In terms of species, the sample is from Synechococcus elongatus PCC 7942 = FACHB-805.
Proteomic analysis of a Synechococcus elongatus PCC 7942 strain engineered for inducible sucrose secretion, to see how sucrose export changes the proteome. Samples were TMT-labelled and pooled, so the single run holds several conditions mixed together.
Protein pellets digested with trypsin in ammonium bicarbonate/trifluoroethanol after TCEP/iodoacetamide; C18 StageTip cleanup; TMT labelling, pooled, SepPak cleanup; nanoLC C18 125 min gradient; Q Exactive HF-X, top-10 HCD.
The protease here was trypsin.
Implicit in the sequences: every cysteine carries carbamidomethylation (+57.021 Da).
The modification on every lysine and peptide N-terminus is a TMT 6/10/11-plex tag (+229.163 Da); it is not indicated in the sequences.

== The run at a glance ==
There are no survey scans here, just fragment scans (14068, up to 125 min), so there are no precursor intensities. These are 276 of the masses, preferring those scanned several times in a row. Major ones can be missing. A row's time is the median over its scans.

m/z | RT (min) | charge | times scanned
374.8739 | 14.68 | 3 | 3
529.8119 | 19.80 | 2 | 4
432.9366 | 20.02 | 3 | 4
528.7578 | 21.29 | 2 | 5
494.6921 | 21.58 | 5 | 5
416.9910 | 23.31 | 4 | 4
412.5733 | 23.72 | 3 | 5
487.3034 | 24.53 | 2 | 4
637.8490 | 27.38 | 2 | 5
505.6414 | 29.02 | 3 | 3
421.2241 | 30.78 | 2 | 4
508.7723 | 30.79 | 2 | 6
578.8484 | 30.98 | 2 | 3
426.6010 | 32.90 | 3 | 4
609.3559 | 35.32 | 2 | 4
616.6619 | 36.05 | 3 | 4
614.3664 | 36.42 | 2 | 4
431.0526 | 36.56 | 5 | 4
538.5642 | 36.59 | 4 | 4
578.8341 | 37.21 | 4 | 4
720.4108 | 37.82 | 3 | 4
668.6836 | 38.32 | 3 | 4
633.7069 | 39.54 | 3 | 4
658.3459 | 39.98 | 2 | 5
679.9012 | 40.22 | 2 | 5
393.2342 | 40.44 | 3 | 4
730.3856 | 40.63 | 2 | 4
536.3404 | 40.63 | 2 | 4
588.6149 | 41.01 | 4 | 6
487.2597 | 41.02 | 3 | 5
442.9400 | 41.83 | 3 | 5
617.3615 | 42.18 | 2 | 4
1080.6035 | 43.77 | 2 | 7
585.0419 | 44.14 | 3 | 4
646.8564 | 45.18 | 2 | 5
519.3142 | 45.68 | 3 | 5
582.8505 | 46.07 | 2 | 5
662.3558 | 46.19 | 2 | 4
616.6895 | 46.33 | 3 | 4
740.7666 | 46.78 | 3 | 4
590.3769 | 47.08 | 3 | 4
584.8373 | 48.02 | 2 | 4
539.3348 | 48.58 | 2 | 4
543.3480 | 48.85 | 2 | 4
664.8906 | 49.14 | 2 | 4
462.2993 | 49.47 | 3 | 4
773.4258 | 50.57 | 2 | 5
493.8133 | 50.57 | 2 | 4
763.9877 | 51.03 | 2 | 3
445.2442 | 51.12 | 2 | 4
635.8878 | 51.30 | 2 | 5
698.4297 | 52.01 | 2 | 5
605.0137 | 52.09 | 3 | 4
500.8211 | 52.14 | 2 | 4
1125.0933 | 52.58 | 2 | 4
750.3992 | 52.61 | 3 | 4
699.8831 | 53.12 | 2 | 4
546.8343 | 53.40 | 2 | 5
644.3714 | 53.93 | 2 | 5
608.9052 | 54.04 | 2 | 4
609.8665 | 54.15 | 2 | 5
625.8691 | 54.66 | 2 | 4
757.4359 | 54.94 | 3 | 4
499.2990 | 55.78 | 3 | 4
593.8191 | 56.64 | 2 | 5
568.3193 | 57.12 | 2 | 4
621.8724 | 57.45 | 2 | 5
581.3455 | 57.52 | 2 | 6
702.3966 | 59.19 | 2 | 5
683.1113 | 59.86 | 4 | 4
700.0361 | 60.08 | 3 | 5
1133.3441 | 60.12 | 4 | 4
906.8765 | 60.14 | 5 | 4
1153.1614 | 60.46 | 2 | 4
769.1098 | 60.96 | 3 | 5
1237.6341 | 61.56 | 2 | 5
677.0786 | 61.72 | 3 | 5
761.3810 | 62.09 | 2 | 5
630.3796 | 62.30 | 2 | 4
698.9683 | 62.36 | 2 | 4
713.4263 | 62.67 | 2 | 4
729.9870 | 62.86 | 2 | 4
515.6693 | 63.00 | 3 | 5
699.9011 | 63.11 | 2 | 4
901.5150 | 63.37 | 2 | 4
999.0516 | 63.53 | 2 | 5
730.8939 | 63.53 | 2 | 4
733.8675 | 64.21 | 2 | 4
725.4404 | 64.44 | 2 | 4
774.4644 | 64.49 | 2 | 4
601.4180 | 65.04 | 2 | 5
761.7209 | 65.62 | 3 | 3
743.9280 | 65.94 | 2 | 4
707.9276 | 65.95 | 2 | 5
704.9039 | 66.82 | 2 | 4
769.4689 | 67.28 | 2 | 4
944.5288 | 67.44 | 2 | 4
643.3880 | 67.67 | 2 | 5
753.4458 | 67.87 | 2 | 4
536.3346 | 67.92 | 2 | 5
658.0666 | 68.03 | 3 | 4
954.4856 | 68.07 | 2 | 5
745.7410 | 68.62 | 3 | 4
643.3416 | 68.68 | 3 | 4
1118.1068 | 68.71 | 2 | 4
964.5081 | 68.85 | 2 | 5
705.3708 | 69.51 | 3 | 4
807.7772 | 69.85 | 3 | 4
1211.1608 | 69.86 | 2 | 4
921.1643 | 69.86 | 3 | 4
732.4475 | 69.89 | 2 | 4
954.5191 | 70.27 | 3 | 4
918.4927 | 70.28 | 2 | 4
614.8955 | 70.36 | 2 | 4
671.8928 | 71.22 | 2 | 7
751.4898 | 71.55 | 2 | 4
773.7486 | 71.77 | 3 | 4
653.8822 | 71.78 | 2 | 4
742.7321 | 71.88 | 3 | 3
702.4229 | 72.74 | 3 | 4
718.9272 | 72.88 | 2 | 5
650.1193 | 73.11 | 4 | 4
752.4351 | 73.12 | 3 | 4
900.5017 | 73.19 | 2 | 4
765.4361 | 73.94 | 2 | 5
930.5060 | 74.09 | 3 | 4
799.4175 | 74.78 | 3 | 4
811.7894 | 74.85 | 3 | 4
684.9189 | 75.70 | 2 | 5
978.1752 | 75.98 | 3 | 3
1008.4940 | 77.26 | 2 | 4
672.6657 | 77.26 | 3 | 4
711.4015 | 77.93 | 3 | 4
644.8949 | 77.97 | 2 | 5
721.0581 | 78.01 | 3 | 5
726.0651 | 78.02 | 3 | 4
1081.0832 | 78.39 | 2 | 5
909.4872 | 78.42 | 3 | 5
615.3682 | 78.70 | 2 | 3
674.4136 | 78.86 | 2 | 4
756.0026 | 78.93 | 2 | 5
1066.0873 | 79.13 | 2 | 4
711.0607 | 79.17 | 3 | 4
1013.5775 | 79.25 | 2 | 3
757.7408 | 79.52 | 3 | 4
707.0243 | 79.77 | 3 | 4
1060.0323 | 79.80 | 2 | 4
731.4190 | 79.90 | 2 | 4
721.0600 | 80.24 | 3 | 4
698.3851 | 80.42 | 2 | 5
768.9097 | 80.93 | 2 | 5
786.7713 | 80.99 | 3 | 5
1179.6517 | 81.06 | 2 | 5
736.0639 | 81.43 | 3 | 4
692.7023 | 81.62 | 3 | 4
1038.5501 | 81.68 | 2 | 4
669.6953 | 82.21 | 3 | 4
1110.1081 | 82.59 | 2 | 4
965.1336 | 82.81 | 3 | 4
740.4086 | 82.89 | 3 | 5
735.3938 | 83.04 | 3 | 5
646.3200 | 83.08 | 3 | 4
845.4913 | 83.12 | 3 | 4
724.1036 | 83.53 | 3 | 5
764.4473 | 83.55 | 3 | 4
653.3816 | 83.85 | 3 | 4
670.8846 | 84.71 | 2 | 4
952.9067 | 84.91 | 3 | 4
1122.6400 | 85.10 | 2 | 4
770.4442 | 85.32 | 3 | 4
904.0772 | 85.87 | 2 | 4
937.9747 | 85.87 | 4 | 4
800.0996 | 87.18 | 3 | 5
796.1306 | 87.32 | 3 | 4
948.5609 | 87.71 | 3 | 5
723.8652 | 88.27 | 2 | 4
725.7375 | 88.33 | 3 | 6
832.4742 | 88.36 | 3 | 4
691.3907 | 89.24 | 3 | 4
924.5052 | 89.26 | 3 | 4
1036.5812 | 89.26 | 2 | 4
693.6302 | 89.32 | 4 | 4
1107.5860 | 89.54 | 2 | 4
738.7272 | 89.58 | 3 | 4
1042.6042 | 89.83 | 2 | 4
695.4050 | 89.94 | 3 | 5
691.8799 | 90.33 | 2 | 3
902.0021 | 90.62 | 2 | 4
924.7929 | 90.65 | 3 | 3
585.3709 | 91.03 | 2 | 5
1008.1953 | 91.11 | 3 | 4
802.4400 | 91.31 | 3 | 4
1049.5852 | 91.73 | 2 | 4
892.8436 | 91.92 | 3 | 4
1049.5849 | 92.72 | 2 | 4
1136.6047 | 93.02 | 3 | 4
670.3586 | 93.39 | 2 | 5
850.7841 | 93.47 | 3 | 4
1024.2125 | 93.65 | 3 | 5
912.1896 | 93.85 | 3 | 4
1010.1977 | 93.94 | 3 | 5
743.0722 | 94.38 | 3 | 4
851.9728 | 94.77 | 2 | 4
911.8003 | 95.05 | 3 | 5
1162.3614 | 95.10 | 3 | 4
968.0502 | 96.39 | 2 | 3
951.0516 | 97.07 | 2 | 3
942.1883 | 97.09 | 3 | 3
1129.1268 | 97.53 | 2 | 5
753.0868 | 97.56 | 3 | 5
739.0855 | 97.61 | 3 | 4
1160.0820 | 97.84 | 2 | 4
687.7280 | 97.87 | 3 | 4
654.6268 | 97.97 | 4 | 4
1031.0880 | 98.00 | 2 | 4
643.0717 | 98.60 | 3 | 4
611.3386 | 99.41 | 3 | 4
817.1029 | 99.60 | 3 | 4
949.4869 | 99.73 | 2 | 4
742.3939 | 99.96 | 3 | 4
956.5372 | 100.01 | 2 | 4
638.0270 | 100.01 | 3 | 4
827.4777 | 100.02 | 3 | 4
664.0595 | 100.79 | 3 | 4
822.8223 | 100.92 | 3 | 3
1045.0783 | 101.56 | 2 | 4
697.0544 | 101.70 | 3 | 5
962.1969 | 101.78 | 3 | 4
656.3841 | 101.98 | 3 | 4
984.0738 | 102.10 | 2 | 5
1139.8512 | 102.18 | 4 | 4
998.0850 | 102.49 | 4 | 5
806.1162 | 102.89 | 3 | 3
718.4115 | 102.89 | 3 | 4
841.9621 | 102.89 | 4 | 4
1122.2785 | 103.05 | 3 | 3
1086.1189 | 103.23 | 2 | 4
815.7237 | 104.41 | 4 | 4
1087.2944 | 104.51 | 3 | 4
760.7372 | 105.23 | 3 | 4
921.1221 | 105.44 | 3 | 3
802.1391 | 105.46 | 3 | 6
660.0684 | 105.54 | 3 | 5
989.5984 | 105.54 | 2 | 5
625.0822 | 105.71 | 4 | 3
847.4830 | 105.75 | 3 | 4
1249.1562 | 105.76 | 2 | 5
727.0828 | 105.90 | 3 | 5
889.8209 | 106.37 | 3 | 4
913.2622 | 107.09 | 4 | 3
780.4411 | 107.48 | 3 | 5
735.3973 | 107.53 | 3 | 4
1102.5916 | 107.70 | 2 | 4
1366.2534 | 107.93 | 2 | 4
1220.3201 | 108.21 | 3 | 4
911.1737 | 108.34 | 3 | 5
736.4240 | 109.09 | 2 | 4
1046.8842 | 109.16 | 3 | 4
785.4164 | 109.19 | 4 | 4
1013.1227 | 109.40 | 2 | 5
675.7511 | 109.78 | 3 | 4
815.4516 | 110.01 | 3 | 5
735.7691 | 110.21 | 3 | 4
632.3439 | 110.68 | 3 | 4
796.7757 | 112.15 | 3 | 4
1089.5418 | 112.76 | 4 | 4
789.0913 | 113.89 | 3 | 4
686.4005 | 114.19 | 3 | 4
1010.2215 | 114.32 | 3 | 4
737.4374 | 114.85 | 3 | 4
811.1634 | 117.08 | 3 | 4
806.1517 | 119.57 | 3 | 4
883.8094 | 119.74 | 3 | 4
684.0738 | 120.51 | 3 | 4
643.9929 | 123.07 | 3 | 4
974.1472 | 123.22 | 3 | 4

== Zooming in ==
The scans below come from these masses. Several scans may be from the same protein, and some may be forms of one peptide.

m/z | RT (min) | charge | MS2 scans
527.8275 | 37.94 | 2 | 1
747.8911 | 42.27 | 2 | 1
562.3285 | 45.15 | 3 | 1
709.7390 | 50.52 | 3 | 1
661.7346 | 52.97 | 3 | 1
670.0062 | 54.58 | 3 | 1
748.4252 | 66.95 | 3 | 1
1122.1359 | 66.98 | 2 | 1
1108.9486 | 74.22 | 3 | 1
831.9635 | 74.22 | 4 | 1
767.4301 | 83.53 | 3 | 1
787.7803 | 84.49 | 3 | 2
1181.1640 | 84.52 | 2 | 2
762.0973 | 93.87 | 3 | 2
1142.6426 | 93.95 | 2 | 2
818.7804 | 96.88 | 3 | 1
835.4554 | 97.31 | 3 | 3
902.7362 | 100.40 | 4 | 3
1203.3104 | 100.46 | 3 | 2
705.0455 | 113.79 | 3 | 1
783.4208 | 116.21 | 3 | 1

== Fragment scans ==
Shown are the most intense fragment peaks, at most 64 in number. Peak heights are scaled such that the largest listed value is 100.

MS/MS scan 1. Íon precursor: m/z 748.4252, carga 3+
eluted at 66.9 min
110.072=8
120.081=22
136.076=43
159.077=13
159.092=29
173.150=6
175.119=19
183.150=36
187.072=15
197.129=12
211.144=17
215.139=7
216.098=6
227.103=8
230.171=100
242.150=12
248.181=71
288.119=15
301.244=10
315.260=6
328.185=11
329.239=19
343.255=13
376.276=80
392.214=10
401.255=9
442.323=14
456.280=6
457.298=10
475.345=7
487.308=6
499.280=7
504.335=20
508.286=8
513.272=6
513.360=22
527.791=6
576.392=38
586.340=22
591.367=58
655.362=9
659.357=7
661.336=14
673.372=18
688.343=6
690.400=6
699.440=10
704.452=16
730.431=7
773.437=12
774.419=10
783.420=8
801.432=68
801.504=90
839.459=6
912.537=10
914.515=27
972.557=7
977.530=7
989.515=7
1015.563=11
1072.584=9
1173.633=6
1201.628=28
Putative peptide: INESQLTGELQPLSQK
Confidence: secure
Alternatives: none close
Fragment matches:
230.171,intact tag
801.504,y5
376.276,y1
801.432,b5
591.367,y3
183.150,int(PL-CO)
1201.628,b9
914.515,b6
586.340,b3
504.335,y2
673.372,b4
211.144,int(PL)
704.452,y4
288.119,int(TGE)
187.072,int(GE)
159.077,int(TG)
343.255,b1
242.150,int(QL)
773.437,a5
197.129,int(LT-H2O)
1015.563,b7
912.537,y6-NH3
457.298,b2
401.255,y5++
655.362,b4-H2O
1072.584,b8
783.420,b5-H2O
215.139,int(LT)
315.260,a1
1173.633,a9
216.098,int(SQ)
456.280,y6-H2O++
487.308,y2-NH3

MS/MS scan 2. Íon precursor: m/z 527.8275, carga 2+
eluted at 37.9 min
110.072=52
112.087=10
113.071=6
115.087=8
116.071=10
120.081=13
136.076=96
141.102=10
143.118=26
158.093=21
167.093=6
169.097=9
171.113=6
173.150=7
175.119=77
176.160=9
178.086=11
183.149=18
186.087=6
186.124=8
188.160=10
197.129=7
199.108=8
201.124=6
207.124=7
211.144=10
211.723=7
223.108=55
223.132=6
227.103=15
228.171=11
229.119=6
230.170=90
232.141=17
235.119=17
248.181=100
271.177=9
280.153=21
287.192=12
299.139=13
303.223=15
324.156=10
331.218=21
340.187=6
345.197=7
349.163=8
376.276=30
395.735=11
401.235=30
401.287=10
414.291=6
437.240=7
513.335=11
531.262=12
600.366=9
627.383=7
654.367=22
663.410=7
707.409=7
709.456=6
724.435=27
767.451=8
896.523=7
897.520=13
Putative peptide: TPPEILR
Confidence: secure
Alternatives: none close
Fragment matches:
230.170,intact tag
175.119,y1
724.435,y6
654.367,b4
158.093,y1-NH3
331.218,b1
303.223,a1
112.087,immonium R-NH3
401.287,y3
271.177,y2-NH3
767.451,b5
707.409,y6-NH3
627.383,y5

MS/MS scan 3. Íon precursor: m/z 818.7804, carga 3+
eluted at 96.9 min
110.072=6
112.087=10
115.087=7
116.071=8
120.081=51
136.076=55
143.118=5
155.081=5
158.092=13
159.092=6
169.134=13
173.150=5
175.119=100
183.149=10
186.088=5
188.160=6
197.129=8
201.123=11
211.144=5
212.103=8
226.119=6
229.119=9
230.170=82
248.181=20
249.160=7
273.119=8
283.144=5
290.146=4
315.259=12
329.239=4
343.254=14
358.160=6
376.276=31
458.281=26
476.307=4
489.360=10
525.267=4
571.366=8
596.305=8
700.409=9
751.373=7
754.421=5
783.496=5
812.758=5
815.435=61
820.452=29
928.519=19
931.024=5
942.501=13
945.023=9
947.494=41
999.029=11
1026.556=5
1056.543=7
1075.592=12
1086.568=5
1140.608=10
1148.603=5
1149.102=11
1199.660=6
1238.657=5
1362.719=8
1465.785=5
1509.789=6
Putative peptide: IDLEDIFYLRPVGQYLDR
Confidence: secure
Alternatives: none close
Fragment matches:
175.119,y1
230.170,intact tag
815.435,b5
136.076,immonium Y
120.081,immonium F
947.494,y8
820.452,y13++
458.281,b2
928.519,b6
343.254,b1
169.134,int(PV-CO)
158.092,y1-NH3
1075.592,b7
315.259,a1
201.123,int(DL-CO)
999.029,y16++
112.087,immonium R-NH3
1140.608,b17++
229.119,int(DL)
945.023,b14++
700.409,b4
273.119,y2-NH3
197.129,int(PV)
1362.719,y11-NH3
571.366,b3
751.373,y6
1056.543,y17++
1509.789,y12-NH3
1199.660,y10-NH3
358.160,int(DLE)
1086.568,y9-NH3
186.088,int(GQ)
754.421,b10++
1238.657,b8
1026.556,b15++
290.146,y2

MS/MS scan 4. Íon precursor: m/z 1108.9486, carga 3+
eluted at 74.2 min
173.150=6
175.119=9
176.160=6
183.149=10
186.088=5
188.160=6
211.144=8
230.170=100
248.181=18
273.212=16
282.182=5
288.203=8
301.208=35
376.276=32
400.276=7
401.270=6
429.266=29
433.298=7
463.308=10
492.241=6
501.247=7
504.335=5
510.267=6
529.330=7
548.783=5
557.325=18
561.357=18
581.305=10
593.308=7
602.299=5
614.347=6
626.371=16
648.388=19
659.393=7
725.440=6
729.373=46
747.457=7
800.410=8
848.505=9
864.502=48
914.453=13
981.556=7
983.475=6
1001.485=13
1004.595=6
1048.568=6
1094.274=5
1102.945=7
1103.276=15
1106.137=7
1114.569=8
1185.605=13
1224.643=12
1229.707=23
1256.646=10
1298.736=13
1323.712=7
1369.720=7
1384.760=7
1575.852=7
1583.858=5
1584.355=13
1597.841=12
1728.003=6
Putative peptide: AQQGDANSIAALLDTQLRPQGVTVSGQK
Confidence: secure
Alternatives: none close
Fragment matches:
230.170,intact tag
864.502,y14++
729.373,b5
301.208,b1
376.276,y1
429.266,b2
1229.707,y10
648.388,y4
561.357,y3
557.325,b3
273.212,a1
1103.276,precursor-NH3+++
914.453,b7
1001.485,b8
1185.605,b10
1298.736,y23++
1597.841,b14
1256.646,b11
848.505,y6
800.410,b6
1114.569,b9
1106.137,y19++
747.457,y5
1384.760,y25++
529.330,a3
1369.720,b12
1102.945,precursor-H2O+++
1004.595,y8
1048.568,b18++
614.347,b4
983.475,b8-H2O
1728.003,y14
401.270,a2
186.088,int(QG)
504.335,y2

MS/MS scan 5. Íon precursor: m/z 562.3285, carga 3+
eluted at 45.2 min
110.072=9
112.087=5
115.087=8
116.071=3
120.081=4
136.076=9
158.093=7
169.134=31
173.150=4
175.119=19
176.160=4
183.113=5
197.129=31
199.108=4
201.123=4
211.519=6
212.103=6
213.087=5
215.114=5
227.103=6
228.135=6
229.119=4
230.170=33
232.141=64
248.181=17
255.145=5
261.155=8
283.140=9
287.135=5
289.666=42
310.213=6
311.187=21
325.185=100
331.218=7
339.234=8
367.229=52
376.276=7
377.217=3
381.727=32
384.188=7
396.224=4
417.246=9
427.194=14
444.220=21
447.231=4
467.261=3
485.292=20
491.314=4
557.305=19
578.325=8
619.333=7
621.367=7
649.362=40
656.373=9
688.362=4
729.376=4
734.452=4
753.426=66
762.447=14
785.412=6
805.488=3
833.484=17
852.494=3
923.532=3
Putative peptide: HPGGALAVPVLPDGR
Confidence: secure
Alternatives: none close
Fragment matches:
325.185,b5++
753.426,y7
232.141,y2
367.229,b1
289.666,b4++
649.362,b5
230.170,intact tag
381.727,b6++
169.134,int(VP-CO)
197.129,int(VP)
444.220,y4
557.305,y5
175.119,y1
833.484,b7
427.194,y4-NH3
762.447,b6
417.246,b7++
656.373,y6
283.140,int(PGGA)
110.072,immonium H
339.234,a1
261.155,b3++
578.325,b4
621.367,a5
158.093,y1-NH3
310.213,int(PVL)
212.103,int(PGG)
112.087,immonium R-NH3
213.087,int(PD)
215.114,y2-NH3
734.452,a6
396.224,int(PGGAL)
805.488,a7
467.261,int(PGGALA)
852.494,y8
923.532,y9
377.217,y7++

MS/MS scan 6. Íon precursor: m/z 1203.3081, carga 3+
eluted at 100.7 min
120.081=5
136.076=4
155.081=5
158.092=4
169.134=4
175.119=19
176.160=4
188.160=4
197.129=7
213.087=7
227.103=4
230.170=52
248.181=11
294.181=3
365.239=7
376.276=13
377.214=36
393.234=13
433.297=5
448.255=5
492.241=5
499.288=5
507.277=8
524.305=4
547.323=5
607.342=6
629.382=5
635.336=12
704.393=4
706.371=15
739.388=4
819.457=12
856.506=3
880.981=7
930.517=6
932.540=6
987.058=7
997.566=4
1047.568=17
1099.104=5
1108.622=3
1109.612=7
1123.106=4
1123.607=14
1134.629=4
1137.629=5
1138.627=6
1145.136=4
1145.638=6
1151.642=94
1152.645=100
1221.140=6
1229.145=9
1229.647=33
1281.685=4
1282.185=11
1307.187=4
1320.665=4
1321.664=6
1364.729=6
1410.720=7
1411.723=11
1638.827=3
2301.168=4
Putative peptide: YNQAILDASDRLVAVLSGEPDPGPPVVIDTTR
Confidence: probable
Alternatives: none close
Fragment matches:
1152.645,y11 M+1
1151.642,y11
230.170,intact tag
377.214,y3
175.119,y1
1047.568,b7
706.371,b4
393.234,b1
819.457,b5
635.336,b3
1229.145,b21++
507.277,b2
365.239,a1
213.087,int(PD)
197.129,int(PV)
932.540,b6
607.342,a3
1321.664,b10 M+1
499.288,y9++
547.323,int(PGPPVV)
492.241,y4
448.255,int(PGPPV)
155.081,int(PG)
1123.106,b19++
227.103,int(EP)
136.076,immonium Y
704.393,y6
1320.665,b10
158.092,y1-NH3
997.566,y9
169.134,int(PV-CO)
524.305,int(PVVID)
294.181,int(PPV)

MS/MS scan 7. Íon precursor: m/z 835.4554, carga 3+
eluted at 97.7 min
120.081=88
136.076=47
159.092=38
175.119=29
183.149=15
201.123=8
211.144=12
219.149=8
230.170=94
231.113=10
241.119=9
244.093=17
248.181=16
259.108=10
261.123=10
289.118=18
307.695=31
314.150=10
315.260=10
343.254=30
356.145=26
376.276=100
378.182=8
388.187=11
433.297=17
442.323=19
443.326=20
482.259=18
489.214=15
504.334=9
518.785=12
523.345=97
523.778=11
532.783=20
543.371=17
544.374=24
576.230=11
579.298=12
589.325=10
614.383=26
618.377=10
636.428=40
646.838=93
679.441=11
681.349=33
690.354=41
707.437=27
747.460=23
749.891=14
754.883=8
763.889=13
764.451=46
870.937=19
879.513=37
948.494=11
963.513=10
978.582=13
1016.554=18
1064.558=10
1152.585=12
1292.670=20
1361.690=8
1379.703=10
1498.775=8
Putative peptide: RLDYGETIDSFVDQLFK
Confidence: secure
Alternatives: none close
Fragment matches:
376.276,y1
523.345,y2
230.170,intact tag
646.838,b9++
120.081,immonium F
136.076,immonium Y
690.354,b10++
636.428,y3
879.513,y5
681.349,b10-H2O++
307.695,b3++
614.383,b3
747.460,y4-NH3
1292.670,b9
532.783,b7++
870.937,b13++
482.259,b6++
244.093,int(DQ)
763.889,b11++
978.582,y6
523.778,b7-H2O++
589.325,b8++
1064.558,b7
1379.703,b10
963.513,b6
1361.690,b10-H2O
754.883,b11-H2O++

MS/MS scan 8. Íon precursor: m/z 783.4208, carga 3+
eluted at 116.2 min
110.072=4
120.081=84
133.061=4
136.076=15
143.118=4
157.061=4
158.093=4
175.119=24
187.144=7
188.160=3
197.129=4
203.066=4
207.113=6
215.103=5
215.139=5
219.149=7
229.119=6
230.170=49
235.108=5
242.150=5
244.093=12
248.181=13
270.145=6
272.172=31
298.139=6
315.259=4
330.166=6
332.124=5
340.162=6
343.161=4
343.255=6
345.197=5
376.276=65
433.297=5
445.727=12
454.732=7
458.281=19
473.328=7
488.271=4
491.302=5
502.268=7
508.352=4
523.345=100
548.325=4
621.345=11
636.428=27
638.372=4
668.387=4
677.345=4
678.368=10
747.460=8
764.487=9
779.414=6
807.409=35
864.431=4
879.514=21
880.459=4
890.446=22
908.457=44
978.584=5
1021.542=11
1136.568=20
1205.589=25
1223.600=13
Relative to scan 7, the neutral mass is about 156.10 Da lighter. The peaks in common include scan 7's y1, y2, y3, y5 and y6. Moved by the same mass: that scan's b3 to 458.281 (b2 here), b6 to 807.409 (b5 here), b7 to 908.457 (b6 here), b9 to 1136.568 (b8 here), b10 to 1223.600 (b9 here).
Putative peptide: LDYGETIDSFVDQLFK
Confidence: secure
Alternatives: none close
Fragment matches:
523.345,y2
120.081,immonium F
376.276,y1
230.170,intact tag
908.457,b6
807.409,b5
636.428,y3
1205.589,b9-H2O
890.446,b6-H2O
879.514,y5
1136.568,b8
458.281,b2
136.076,immonium Y
1223.600,b9
244.093,int(DQ)
1021.542,b7
621.345,b3
678.368,b4
764.487,y4
747.460,y4-NH3
187.144,int(TI-CO)
229.119,int(ID)
207.113,int(SF-CO)
330.166,int(TID)
779.414,a5
343.255,b1
978.584,y6
215.139,int(TI)
235.108,int(SF)
242.150,int(QL)
215.103,int(VD)
197.129,int(TI-H2O)
880.459,a6
315.259,a1
343.161,int(VDQ)
203.066,int(DS)

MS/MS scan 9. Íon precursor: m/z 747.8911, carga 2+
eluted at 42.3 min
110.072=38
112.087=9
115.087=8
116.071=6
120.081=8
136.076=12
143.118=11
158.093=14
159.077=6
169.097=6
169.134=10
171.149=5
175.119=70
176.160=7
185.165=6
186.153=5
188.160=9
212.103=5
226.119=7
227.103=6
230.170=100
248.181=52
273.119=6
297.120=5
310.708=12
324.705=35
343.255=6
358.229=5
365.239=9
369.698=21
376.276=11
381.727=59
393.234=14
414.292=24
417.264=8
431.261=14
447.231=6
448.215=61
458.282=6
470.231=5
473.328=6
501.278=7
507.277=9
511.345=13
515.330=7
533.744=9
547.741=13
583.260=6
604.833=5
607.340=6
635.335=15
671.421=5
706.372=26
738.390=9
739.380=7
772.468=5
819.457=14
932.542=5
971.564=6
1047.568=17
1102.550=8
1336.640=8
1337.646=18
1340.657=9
Relative to scan 6, the neutral mass is about 2113.13 Da lighter. Recurring here: scan 6's b1, b2, b3, b4, b5, b6, b7 and y1.
Putative peptide: YNQAILDASDR
Confidence: secure
Alternatives: none close
Fragment matches:
230.170,intact tag
175.119,y1
448.215,y4
706.372,b4
1047.568,b7
635.335,b3
393.234,b1
819.457,b5
158.093,y1-NH3
136.076,immonium Y
112.087,immonium R-NH3
365.239,a1
507.277,b2
1102.550,y10
739.380,precursor-NH3++
273.119,y2-NH3
607.340,a3
932.542,b6

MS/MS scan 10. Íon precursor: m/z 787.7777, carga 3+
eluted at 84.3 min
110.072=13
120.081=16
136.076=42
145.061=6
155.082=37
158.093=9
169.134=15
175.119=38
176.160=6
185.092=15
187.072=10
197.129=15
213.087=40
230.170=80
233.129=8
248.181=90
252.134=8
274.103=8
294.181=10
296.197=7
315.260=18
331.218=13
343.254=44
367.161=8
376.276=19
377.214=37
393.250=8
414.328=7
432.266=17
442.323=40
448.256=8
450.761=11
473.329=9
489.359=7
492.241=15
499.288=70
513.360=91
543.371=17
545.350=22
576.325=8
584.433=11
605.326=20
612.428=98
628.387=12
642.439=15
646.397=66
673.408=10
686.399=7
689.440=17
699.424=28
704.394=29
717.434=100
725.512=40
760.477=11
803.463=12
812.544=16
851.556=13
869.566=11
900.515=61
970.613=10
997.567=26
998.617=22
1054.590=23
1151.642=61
Relative to scan 6, the neutral mass is about 1246.59 Da lighter. Recurring here: scan 6's y1, y3, y4, y6, y9, y9++ and y11.
Putative peptide: LVAVLSGEPDPGPPVVIDTTR
Confidence: secure
Alternatives: none close
Fragment matches:
612.428,b4
513.360,b3
230.170,intact tag
499.288,y9++
900.515,y8
1151.642,y11
343.254,b1
725.512,b5
442.323,b2
213.087,int(PD)
175.119,y1
155.082,int(PG)
377.214,y3
704.394,y6
997.567,y9
1054.590,y10
998.617,b8
605.326,y5
315.260,a1
812.544,b6
197.129,int(PV)
492.241,y4
185.092,int(PD-CO)
169.134,int(PV-CO)
851.556,b7-H2O
803.463,y7
450.761,y8++
869.566,b7
584.433,a4
294.181,int(PPV)
187.072,int(GE)
970.613,a8
158.093,y1-NH3
252.134,int(PGP)
393.250,int(PPVV)
448.256,int(PGPPV)
367.161,int(PDPG)
274.103,int(SGE)
576.325,y11++
296.197,int(PVV)
414.328,a2
145.061,int(SG)

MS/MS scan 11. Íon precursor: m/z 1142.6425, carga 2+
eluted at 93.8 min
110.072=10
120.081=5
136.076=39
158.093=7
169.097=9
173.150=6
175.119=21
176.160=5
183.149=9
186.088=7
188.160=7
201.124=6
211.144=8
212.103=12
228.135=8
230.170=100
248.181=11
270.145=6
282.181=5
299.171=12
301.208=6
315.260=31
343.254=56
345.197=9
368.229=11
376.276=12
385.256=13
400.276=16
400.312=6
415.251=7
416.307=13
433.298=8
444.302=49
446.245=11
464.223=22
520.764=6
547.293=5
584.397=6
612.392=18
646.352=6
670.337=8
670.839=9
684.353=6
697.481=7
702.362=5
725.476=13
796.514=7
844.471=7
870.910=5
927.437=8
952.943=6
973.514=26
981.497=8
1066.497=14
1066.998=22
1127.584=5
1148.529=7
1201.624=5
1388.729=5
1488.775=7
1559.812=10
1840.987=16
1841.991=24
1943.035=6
Putative peptide: LTPAIATSVIDETMQVPLR
Confidence: secure
Alternatives: none close
Fragment matches:
230.170,intact tag
343.254,b1
444.302,b2
315.260,a1
973.514,y8
1841.991,y17 M+1
175.119,y1
612.392,b4
1840.987,y17
385.256,y3
725.476,b5
416.307,a2
368.229,y3-NH3
1559.812,y14
1488.775,y13
844.471,y7
158.093,y1-NH3
697.481,a5
796.514,b6
584.397,a4
270.145,int(TPA)
1201.624,y10
282.181,int(PAI)

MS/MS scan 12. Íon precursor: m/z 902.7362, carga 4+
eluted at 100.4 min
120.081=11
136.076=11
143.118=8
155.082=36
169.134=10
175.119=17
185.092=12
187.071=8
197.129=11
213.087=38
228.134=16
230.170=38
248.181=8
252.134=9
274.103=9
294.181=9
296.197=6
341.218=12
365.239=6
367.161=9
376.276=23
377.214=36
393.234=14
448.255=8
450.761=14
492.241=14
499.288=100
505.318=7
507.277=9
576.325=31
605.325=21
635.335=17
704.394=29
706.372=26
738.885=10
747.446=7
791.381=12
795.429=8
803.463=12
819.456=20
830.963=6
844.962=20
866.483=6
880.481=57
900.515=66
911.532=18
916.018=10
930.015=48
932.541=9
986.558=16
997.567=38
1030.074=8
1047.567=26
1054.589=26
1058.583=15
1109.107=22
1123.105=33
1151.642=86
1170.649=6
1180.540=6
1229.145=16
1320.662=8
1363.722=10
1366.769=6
The same neutral mass as scan 6, at another charge and at about the same time. The peaks in common include scan 6's b21++, y1, y3, y4, y6, y9, y9++ and y11.
Putative peptide: YNQAILDASDRLVAVLSGEPDPGPPVVIDTTR
Confidence: secure
Alternatives: none close
Fragment matches:
499.288,y9++
1151.642,y11
900.515,y8
880.481,b14++
930.015,b15++
213.087,int(PD)
230.170,intact tag
997.567,y9
155.082,int(PG)
377.214,y3
1123.105,b19++
576.325,y11++
704.394,y6
1054.589,y10
706.372,b4
1047.567,b7
605.325,y5
844.962,b13++
819.456,b5
635.335,b3
175.119,y1
986.558,b16++
1229.145,b21++
1058.583,b18++
393.234,b1
450.761,y8++
492.241,y4
803.463,y7
185.092,int(PD-CO)
197.129,int(PV)
136.076,immonium Y
1363.722,y13
738.885,b11++
169.134,int(PV-CO)
932.541,b6
507.277,b2
367.161,int(PDPG)
252.134,int(PGP)
274.103,int(DAS)
294.181,int(PPV)
795.429,b12++
1030.074,b17++
187.071,int(DA)
448.255,int(PGPPV)
1320.662,b10
296.197,int(PVV)
365.239,a1

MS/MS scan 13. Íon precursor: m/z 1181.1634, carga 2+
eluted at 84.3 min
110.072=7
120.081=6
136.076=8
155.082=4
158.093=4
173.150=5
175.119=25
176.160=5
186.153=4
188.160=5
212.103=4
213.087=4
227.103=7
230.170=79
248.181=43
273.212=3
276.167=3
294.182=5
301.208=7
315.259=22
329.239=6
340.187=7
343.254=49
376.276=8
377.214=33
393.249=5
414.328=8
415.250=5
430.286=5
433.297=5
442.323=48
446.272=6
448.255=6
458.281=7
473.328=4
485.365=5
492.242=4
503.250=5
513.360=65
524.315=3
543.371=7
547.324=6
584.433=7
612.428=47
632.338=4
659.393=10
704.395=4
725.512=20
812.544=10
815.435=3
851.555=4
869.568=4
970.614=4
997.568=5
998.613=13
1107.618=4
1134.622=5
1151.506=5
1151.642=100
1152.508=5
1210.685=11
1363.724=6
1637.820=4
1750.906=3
Same neutral mass as scan 10, at another charge and at about the same time. The peaks in common include scan 10's b7, b8, y1, y3, y4, y6, y9 and y11.
Putative peptide: LVAVLSGEPDPGPPVVIDTTR
Confidence: secure
Alternatives: none close
Fragment matches:
1151.642,y11
230.170,intact tag
513.360,b3
343.254,b1
442.323,b2
612.428,b4
377.214,y3
175.119,y1
315.259,a1
725.512,b5
998.613,b8
1210.685,b10
812.544,b6
414.328,a2
227.103,int(EP)
584.433,a4
1363.724,y13
448.255,int(PGPPV)
547.324,int(PGPPVV)
997.568,y9
485.365,a3
1134.622,y11-NH3
393.249,int(PPVV)
294.182,int(PPV)
869.568,b7
158.093,y1-NH3
155.082,int(PG)
492.242,y4
213.087,int(PD)
970.614,a8
704.395,y6
851.555,b7-H2O
276.167,y2

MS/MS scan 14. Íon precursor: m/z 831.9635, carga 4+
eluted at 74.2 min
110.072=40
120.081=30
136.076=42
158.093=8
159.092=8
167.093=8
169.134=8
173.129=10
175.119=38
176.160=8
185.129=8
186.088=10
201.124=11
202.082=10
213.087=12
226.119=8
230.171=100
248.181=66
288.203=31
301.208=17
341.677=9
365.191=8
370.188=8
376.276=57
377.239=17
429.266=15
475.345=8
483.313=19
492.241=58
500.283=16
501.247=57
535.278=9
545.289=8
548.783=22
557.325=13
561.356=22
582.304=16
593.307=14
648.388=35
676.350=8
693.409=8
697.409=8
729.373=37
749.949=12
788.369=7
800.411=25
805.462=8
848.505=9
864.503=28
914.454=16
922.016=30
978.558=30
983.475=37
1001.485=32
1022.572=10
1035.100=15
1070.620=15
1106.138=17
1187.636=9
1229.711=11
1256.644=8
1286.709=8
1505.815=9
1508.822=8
The same neutral mass as scan 4, in a different charge state and at about the same time. Recurring here: that scan's b11, y1, y3, y4, y6, y10, y14++ and y19++.
Putative peptide: AQQGDANSIAALLDTQLRPQGVTVSGQK
Confidence: secure
Alternatives: none close
Fragment matches:
230.171,intact tag
376.276,y1
983.475,b8-H2O
729.373,b5
648.388,y4
1001.485,b8
978.558,y16++
922.016,y15++
864.503,y14++
800.411,b6
561.356,y3
1106.138,y19++
301.208,b1
914.454,b7
429.266,b2
1070.620,y18++
1035.100,y17++
557.325,b3
749.949,y12++
1229.711,y10
848.505,y6
693.409,y11++
805.462,y13-NH3++
1256.644,b11

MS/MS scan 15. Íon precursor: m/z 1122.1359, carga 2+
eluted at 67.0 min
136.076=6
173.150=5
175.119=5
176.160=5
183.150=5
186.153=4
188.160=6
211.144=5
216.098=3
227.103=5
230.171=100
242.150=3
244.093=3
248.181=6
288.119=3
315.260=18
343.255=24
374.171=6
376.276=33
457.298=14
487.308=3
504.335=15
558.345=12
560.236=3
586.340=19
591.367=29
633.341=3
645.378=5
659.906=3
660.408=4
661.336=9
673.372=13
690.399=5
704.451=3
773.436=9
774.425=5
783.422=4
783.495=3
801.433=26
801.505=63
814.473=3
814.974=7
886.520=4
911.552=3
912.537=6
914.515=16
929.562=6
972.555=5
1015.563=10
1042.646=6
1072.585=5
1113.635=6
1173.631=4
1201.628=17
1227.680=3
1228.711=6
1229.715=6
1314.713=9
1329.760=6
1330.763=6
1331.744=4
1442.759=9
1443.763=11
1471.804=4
The same neutral mass as scan 1, in a different charge state and at about the same time. Recurring here: that scan's b7, b8, b9, y1, y2, y3, y4 and y5.
Putative peptide: INESQLTGELQPLSQK
Confidence: secure
Alternatives: none close
Fragment matches:
230.171,intact tag
801.505,y5
376.276,y1
591.367,y3
801.433,b5
343.255,b1
586.340,b3
315.260,a1
1201.628,b9
914.515,b6
504.335,y2
457.298,b2
673.372,b4
558.345,a3
1443.763,b11 M+1
1015.563,b7
1314.713,b10
1442.759,b11
773.436,a5
912.537,y6-NH3
1330.763,y10 M+1
1042.646,y7
1229.715,y9 M+1
1228.711,y9
1329.760,y10
929.562,y6
183.150,int(PL-CO)
1072.585,b8
645.378,a4
211.144,int(PL)
886.520,a6
1173.631,a9
783.422,b5-H2O
244.093,int(NE)
783.495,y5-H2O
242.150,int(QL)
704.451,y4
487.308,y2-NH3
911.552,y6-H2O
288.119,int(TGE)
216.098,int(SQ)

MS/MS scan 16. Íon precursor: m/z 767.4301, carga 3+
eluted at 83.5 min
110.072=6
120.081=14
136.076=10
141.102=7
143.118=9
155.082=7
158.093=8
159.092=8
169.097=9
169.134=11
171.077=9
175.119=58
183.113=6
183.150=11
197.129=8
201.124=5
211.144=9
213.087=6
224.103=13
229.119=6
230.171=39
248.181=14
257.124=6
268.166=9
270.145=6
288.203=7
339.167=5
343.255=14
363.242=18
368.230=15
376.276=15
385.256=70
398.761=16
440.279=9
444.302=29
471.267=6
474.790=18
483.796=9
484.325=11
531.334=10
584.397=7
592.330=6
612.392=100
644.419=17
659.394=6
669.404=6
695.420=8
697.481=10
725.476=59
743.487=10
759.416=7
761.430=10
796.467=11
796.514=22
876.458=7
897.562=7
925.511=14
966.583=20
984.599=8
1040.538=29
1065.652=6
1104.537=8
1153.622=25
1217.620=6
Relative to scan 11, this peptide measures about 16.00 Da heavier. The peaks in common include that scan's b1, b2, b4, b5, b6, y1 and y3. Moved by the same mass: scan 11's y10 to 1217.620.
Putative peptide: LTPAIATSVIDETM(+15.99)QVPLR
Confidence: secure
Alternatives: none close
Fragment matches:
612.392,b4
385.256,y3
725.476,b5
175.119,y1
230.171,intact tag
444.302,b2
1040.538,y9-CH4SO
1153.622,y10-CH4SO
796.514,b6
966.583,b8-H2O
368.230,y3-NH3
925.511,y8-CH4SO
343.255,b1
484.325,y4
169.134,int(VP-CO)
796.467,y7-CH4SO
183.150,int(PL-CO)
761.430,precursor-H2O+++
697.481,a5
169.097,int(PA)
211.144,int(PL)
197.129,int(VP)
158.093,y1-NH3
695.420,y6-CH4SO
1104.537,y9
984.599,b8
759.416,y6
288.203,y2
584.397,a4
141.102,int(PA-CO)
897.562,b7
270.145,int(TPA)
229.119,int(ID)
1217.620,y10
1065.652,b9-H2O
201.124,int(ID-CO)

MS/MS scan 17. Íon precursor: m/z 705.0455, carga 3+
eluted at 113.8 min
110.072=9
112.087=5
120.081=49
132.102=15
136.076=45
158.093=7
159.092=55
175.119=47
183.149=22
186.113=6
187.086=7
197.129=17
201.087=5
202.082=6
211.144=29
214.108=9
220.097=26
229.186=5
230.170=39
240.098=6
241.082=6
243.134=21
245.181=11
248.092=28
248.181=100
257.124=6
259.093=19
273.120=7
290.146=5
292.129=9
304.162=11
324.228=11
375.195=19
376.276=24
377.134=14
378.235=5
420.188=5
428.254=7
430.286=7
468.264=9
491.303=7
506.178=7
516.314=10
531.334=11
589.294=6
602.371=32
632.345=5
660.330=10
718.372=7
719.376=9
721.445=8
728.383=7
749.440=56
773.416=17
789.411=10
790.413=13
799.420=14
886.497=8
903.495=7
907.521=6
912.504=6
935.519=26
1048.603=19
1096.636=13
Putative peptide: TVTAFWLYQQLNSAEL
Confidence: probable
Alternatives: none close
Fragment matches:
749.440,b5
159.092,immonium W
120.081,immonium F
136.076,immonium Y
230.170,intact tag
602.371,b4
935.519,b6
243.134,y2-H2O
1048.603,b7
132.102,y1
531.334,b3
721.445,a5
273.120,int(NSA)
430.286,b2
907.521,a6
420.188,int(YQQ)

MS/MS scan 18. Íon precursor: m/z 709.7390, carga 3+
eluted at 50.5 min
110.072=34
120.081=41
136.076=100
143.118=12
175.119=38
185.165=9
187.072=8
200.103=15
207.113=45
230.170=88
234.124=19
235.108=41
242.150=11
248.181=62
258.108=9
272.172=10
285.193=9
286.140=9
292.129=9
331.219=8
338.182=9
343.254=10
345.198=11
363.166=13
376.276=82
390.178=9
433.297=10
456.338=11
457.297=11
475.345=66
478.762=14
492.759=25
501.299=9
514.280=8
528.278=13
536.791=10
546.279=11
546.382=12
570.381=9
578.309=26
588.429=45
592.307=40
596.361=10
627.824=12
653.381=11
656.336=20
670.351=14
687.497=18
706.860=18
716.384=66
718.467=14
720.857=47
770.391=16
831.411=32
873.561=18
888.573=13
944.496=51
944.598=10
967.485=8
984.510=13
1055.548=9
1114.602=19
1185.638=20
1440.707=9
Putative peptide: DRWPAEAQAGEVIVK
Confidence: secure
Alternatives: none close
Fragment matches:
230.170,intact tag
376.276,y1
475.345,y2
720.857,b11++
588.429,y3
592.307,b8++
492.759,b6++
656.336,b10++
873.561,y6
687.497,y4
770.391,b12++
670.351,b3-NH3
984.510,b6
528.278,b7++
627.824,b9++
345.198,b1
242.150,b2-H2O++
944.598,y7
501.299,b2
286.140,int(GEV)
1055.548,b7
258.108,int(AGE)
1440.707,b11
967.485,b6-NH3

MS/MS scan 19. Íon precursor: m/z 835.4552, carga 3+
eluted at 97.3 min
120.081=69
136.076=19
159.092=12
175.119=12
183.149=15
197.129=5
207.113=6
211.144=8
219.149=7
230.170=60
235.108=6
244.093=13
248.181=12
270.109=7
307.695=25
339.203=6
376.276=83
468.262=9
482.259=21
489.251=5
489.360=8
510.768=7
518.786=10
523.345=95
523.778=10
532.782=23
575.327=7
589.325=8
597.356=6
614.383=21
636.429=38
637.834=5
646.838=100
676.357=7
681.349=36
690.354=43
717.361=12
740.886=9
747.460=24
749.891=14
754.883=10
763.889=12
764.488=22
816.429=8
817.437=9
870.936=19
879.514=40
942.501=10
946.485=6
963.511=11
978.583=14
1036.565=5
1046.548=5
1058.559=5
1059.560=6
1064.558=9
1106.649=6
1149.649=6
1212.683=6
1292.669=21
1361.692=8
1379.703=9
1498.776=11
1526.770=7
Same precursor as scan 7 and at about the same time. Shared peaks include scan 7's b10++, b11++, b13++, y1, y2, y3, y5 and y6.
Putative peptide: RLDYGETIDSFVDQLFK
Confidence: secure
Alternatives: none close
Fragment matches:
646.838,b9++
523.345,y2
376.276,y1
120.081,immonium F
230.170,intact tag
690.354,b10++
879.514,y5
636.429,y3
681.349,b10-H2O++
307.695,b3++
747.460,y4-NH3
532.782,b7++
764.488,y4
614.383,b3
1292.669,b9
482.259,b6++
136.076,immonium Y
870.936,b13++
978.583,y6
244.093,int(DQ)
763.889,b11++
963.511,b6
1498.776,a11
754.883,b11-H2O++
523.778,b7-H2O++
1379.703,b10
1064.558,b7
817.437,b5-NH3
589.325,b8++
1361.692,b10-H2O
1526.770,b11
597.356,b3-NH3
207.113,int(SF-CO)
235.108,int(SF)
946.485,b6-NH3
1212.683,y8
1036.565,a7
637.834,b9-H2O++
1046.548,b7-H2O

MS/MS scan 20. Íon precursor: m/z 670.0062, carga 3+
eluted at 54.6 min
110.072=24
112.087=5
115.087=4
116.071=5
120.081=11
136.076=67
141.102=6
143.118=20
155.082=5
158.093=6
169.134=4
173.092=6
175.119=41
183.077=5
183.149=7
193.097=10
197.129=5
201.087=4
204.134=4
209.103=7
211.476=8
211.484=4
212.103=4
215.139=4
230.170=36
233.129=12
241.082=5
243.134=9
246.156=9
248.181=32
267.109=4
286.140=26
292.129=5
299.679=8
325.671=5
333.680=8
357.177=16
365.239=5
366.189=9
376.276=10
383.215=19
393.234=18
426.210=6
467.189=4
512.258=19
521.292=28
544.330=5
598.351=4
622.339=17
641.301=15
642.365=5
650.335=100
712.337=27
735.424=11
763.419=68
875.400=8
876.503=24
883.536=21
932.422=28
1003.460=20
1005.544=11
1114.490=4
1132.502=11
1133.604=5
Putative peptide: YQELLEAGYAEEHAR
Confidence: secure
Alternatives: none close
Fragment matches:
650.335,b3
763.419,b4
136.076,immonium Y
175.119,y1
230.170,intact tag
932.422,y8
521.292,b2
712.337,y6
110.072,immonium H
876.503,b5
1003.460,y9
383.215,y3
512.258,y4
393.234,b1
622.339,a3
641.301,y5
1005.544,b6
735.424,a4
1132.502,y10
246.156,y2
243.134,int(EL)
366.189,y3-NH3
875.400,y7
209.103,int(HA)
158.093,y1-NH3
173.092,int(EA-CO)
1133.604,b8
365.239,a1
183.077,int(EA-H2O)
112.087,immonium R-NH3
292.129,int(AGY)
201.087,int(EA)
267.109,int(EH)
1114.490,y10-H2O
467.189,int(AEEH)
215.139,int(EL-CO)

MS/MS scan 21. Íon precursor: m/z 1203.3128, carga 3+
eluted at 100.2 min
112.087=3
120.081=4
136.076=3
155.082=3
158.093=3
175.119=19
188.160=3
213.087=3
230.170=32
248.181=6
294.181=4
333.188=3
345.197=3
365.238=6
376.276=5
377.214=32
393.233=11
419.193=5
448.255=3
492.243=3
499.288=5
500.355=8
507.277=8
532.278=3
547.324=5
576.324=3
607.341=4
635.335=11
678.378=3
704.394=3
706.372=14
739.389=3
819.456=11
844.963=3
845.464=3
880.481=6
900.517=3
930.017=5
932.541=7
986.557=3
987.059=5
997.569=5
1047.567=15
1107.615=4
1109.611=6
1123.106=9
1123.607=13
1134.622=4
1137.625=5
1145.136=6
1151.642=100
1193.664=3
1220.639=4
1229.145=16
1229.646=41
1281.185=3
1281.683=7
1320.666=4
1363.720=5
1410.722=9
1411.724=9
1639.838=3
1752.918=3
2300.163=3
The same neutral mass as scan 12, at another charge and at about the same time. Recurring here: that scan's y4, y6, y8, y9, y9++, y11, y11++ and y13.
Putative peptide: YNQAILDASDRLVAVLSGEPDPGPPVVIDTTR
Confidence: secure
Alternatives: none close
Fragment matches:
1151.642,y11
1229.646,b21++ M+1
377.214,y3
230.170,intact tag
175.119,y1
1229.145,b21++
1047.567,b7
706.372,b4
1123.607,b19++ M+1
635.335,b3
819.456,b5
393.233,b1
1123.106,b19++
507.277,b2
1281.683,y25++ M+1
932.541,b6
880.481,b14++
365.238,a1
987.059,b16++ M+1
930.017,b15++
499.288,y9++
1363.720,y13
997.569,y9
547.324,int(PGPPVV)
607.341,a3
1320.666,b10
1134.622,y11-NH3
294.181,int(PPV)
1220.639,b21-NH3++
213.087,int(PD)
845.464,b13++ M+1
1281.185,y25++
986.557,b16++
900.517,y8
158.093,y1-NH3
448.255,int(PGPPV)
678.378,a4
155.082,int(PG)
492.243,y4
704.394,y6
576.324,y11++
112.087,immonium R-NH3
844.963,b13++
136.076,immonium Y

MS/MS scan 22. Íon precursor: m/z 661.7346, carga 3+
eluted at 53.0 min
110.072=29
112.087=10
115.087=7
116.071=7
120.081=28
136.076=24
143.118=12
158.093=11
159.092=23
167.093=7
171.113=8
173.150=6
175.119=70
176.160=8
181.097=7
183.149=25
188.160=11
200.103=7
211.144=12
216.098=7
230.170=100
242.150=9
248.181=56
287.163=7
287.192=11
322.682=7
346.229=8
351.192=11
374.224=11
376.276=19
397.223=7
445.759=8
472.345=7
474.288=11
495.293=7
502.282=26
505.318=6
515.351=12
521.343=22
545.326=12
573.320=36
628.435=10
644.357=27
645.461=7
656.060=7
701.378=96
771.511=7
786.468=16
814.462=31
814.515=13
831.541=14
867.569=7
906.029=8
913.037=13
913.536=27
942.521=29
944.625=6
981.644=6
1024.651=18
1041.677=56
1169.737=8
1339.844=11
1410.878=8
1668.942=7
Putative peptide: GSQAAGLQPIWLKR
Confidence: secure
Alternatives: none close
Fragment matches:
230.170,intact tag
701.378,b6
175.119,y1
1041.677,y6
573.320,b4
814.462,b7
942.521,b8
644.357,b5
502.282,b3
183.149,int(PI-CO)
159.092,immonium W
521.343,y6++
1024.651,y6-NH3
786.468,a7
831.541,y4
814.515,y4-NH3
545.326,a4
143.118,int(GL-CO)
211.144,int(PI)
515.351,y2-NH3
287.192,b1
1339.844,y9
374.224,b2
158.093,y1-NH3
474.288,a3
628.435,y3-NH3
112.087,immonium R-NH3
242.150,int(LQ)
171.113,int(GL)
1169.737,y7
346.229,a2
1410.878,y10
645.461,y3
397.223,int(PIW)
867.569,int(PIWLK)
216.098,int(SQ)
200.103,int(QA)
656.060,precursor-NH3+++
944.625,y5

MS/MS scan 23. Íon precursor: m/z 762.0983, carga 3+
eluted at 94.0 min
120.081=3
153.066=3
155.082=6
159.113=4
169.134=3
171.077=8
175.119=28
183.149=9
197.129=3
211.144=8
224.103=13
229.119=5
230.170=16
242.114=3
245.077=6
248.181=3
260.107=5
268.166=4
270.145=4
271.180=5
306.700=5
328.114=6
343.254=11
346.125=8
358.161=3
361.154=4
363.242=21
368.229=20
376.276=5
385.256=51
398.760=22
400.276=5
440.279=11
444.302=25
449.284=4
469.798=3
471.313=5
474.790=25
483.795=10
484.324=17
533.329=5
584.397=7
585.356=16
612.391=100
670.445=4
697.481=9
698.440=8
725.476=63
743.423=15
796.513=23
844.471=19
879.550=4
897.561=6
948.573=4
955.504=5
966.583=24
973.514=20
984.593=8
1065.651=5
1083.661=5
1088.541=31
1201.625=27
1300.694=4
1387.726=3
Same neutral mass as scan 11, at another charge and at about the same time. Recurring here: scan 11's b4, b5, b6, y1, y3, y7, y8 and y10.
Putative peptide: LTPAIATSVIDETMQVPLR
Confidence: probable
Alternatives: LTPAIATSVIDETQMVPLR - outside chance
The peaks leave doubt about the order of one residue pair.
Fragment matches (first sequence):
612.391,b4
725.476,b5
385.256,y3
1088.541,y9
175.119,y1
1201.625,y10
444.302,b2
966.583,b8-H2O
796.513,b6
368.229,y3-NH3
973.514,y8
844.471,y7
484.324,y4
230.170,intact tag
743.423,y6
343.254,b1
183.149,int(PL-CO)
697.481,a5
984.593,b8
211.144,int(PL)
346.125,int(DET)
584.397,a4
897.561,b7
328.114,int(DET-H2O)
245.077,int(DE)
1065.651,b9-H2O
229.119,int(ID)
271.180,y2-NH3
955.504,y8-H2O
260.107,int(MQ)
1083.661,b9
270.145,int(TPA)
1300.694,y11
879.550,b7-H2O
361.154,int(TMQ)
1387.726,y12
169.134,int(VP-CO)
197.129,int(VP)
358.161,int(IDE)

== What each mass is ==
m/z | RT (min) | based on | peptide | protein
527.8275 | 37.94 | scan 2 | TPPEILR | ADP-ribose pyrophosphatase (Q31KW8)
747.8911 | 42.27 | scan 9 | YNQAILDASDR | TPM domain-containing protein (Q31NL0)
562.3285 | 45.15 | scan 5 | HPGGALAVPVLPDGR | ADP-ribose pyrophosphatase (Q31KW8)
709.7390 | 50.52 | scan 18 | DRWPAEAQAGEVIVK | FAD-dependent thymidylate synthase (Q31PE5)
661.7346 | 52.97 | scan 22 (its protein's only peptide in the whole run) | GSQAAGLQPIWLKR | HAD-superfamily IA hydrolase, REG-2-like (Q31K80) (rests on one peptide)
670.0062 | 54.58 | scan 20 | YQELLEAGYAEEHAR | FAD-dependent thymidylate synthase (Q31PE5)
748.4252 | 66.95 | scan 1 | INESQLTGELQPLSQK | TPM domain-containing protein (Q31NL0)
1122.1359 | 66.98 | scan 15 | INESQLTGELQPLSQK | TPM domain-containing protein (Q31NL0)
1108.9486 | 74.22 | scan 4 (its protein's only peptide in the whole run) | AQQGDANSIAALLDTQLRPQGVTVSGQK | Uncharacterized protein (Q31LZ9) (rests on one peptide)
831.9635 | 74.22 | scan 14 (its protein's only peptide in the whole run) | AQQGDANSIAALLDTQLRPQGVTVSGQK | Uncharacterized protein (Q31LZ9) (rests on one peptide)
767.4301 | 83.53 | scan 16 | LTPAIATSVIDETM(+15.99)QVPLR | TPM domain-containing protein (Q31NL0)
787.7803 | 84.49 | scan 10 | LVAVLSGEPDPGPPVVIDTTR | TPM domain-containing protein (Q31NL0)
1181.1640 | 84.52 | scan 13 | LVAVLSGEPDPGPPVVIDTTR | TPM domain-containing protein (Q31NL0)
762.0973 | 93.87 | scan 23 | LTPAIATSVIDETMQVPLR | TPM domain-containing protein (Q31NL0)
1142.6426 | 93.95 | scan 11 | LTPAIATSVIDETMQVPLR | TPM domain-containing protein (Q31NL0)
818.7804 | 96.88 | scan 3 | IDLEDIFYLRPVGQYLDR | FAD-dependent thymidylate synthase (Q31PE5)
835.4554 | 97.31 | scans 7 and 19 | RLDYGETIDSFVDQLFK | TPM domain-containing protein (Q31NL0)
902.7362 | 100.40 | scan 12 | YNQAILDASDRLVAVLSGEPDPGPPVVIDTTR | TPM domain-containing protein (Q31NL0)
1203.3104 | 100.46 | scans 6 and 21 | YNQAILDASDRLVAVLSGEPDPGPPVVIDTTR | TPM domain-containing protein (Q31NL0)
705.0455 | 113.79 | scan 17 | TVTAFWLYQQLNSAEL | ADP-ribose pyrophosphatase (Q31KW8)
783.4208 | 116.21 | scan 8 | LDYGETIDSFVDQLFK | TPM domain-containing protein (Q31NL0)

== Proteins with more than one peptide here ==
- Scans 1, 6, 7, 8, 9, 10, 11, 12, 13, 15, 16, 19, 21 and 23: 7 peptides of TPM domain-containing protein (Synpcc7942_1329, Q31NL0). These scans cover residues 33-48, 60-76, 112-130 and 135-166 of its 208 residues.
- Scans 2, 5 and 17: 3 peptides of ADP-ribose pyrophosphatase (Synpcc7942_2271, Q31KW8). These scans cover residues 4-10, 42-56 and 168-183 of its 183 residues.
- Scans 3, 18 and 20: 3 peptides of FAD-dependent thymidylate synthase (Synpcc7942_1044, Q31PE5). These scans cover residues 37-51, 113-130 and 156-170 of its 240 residues.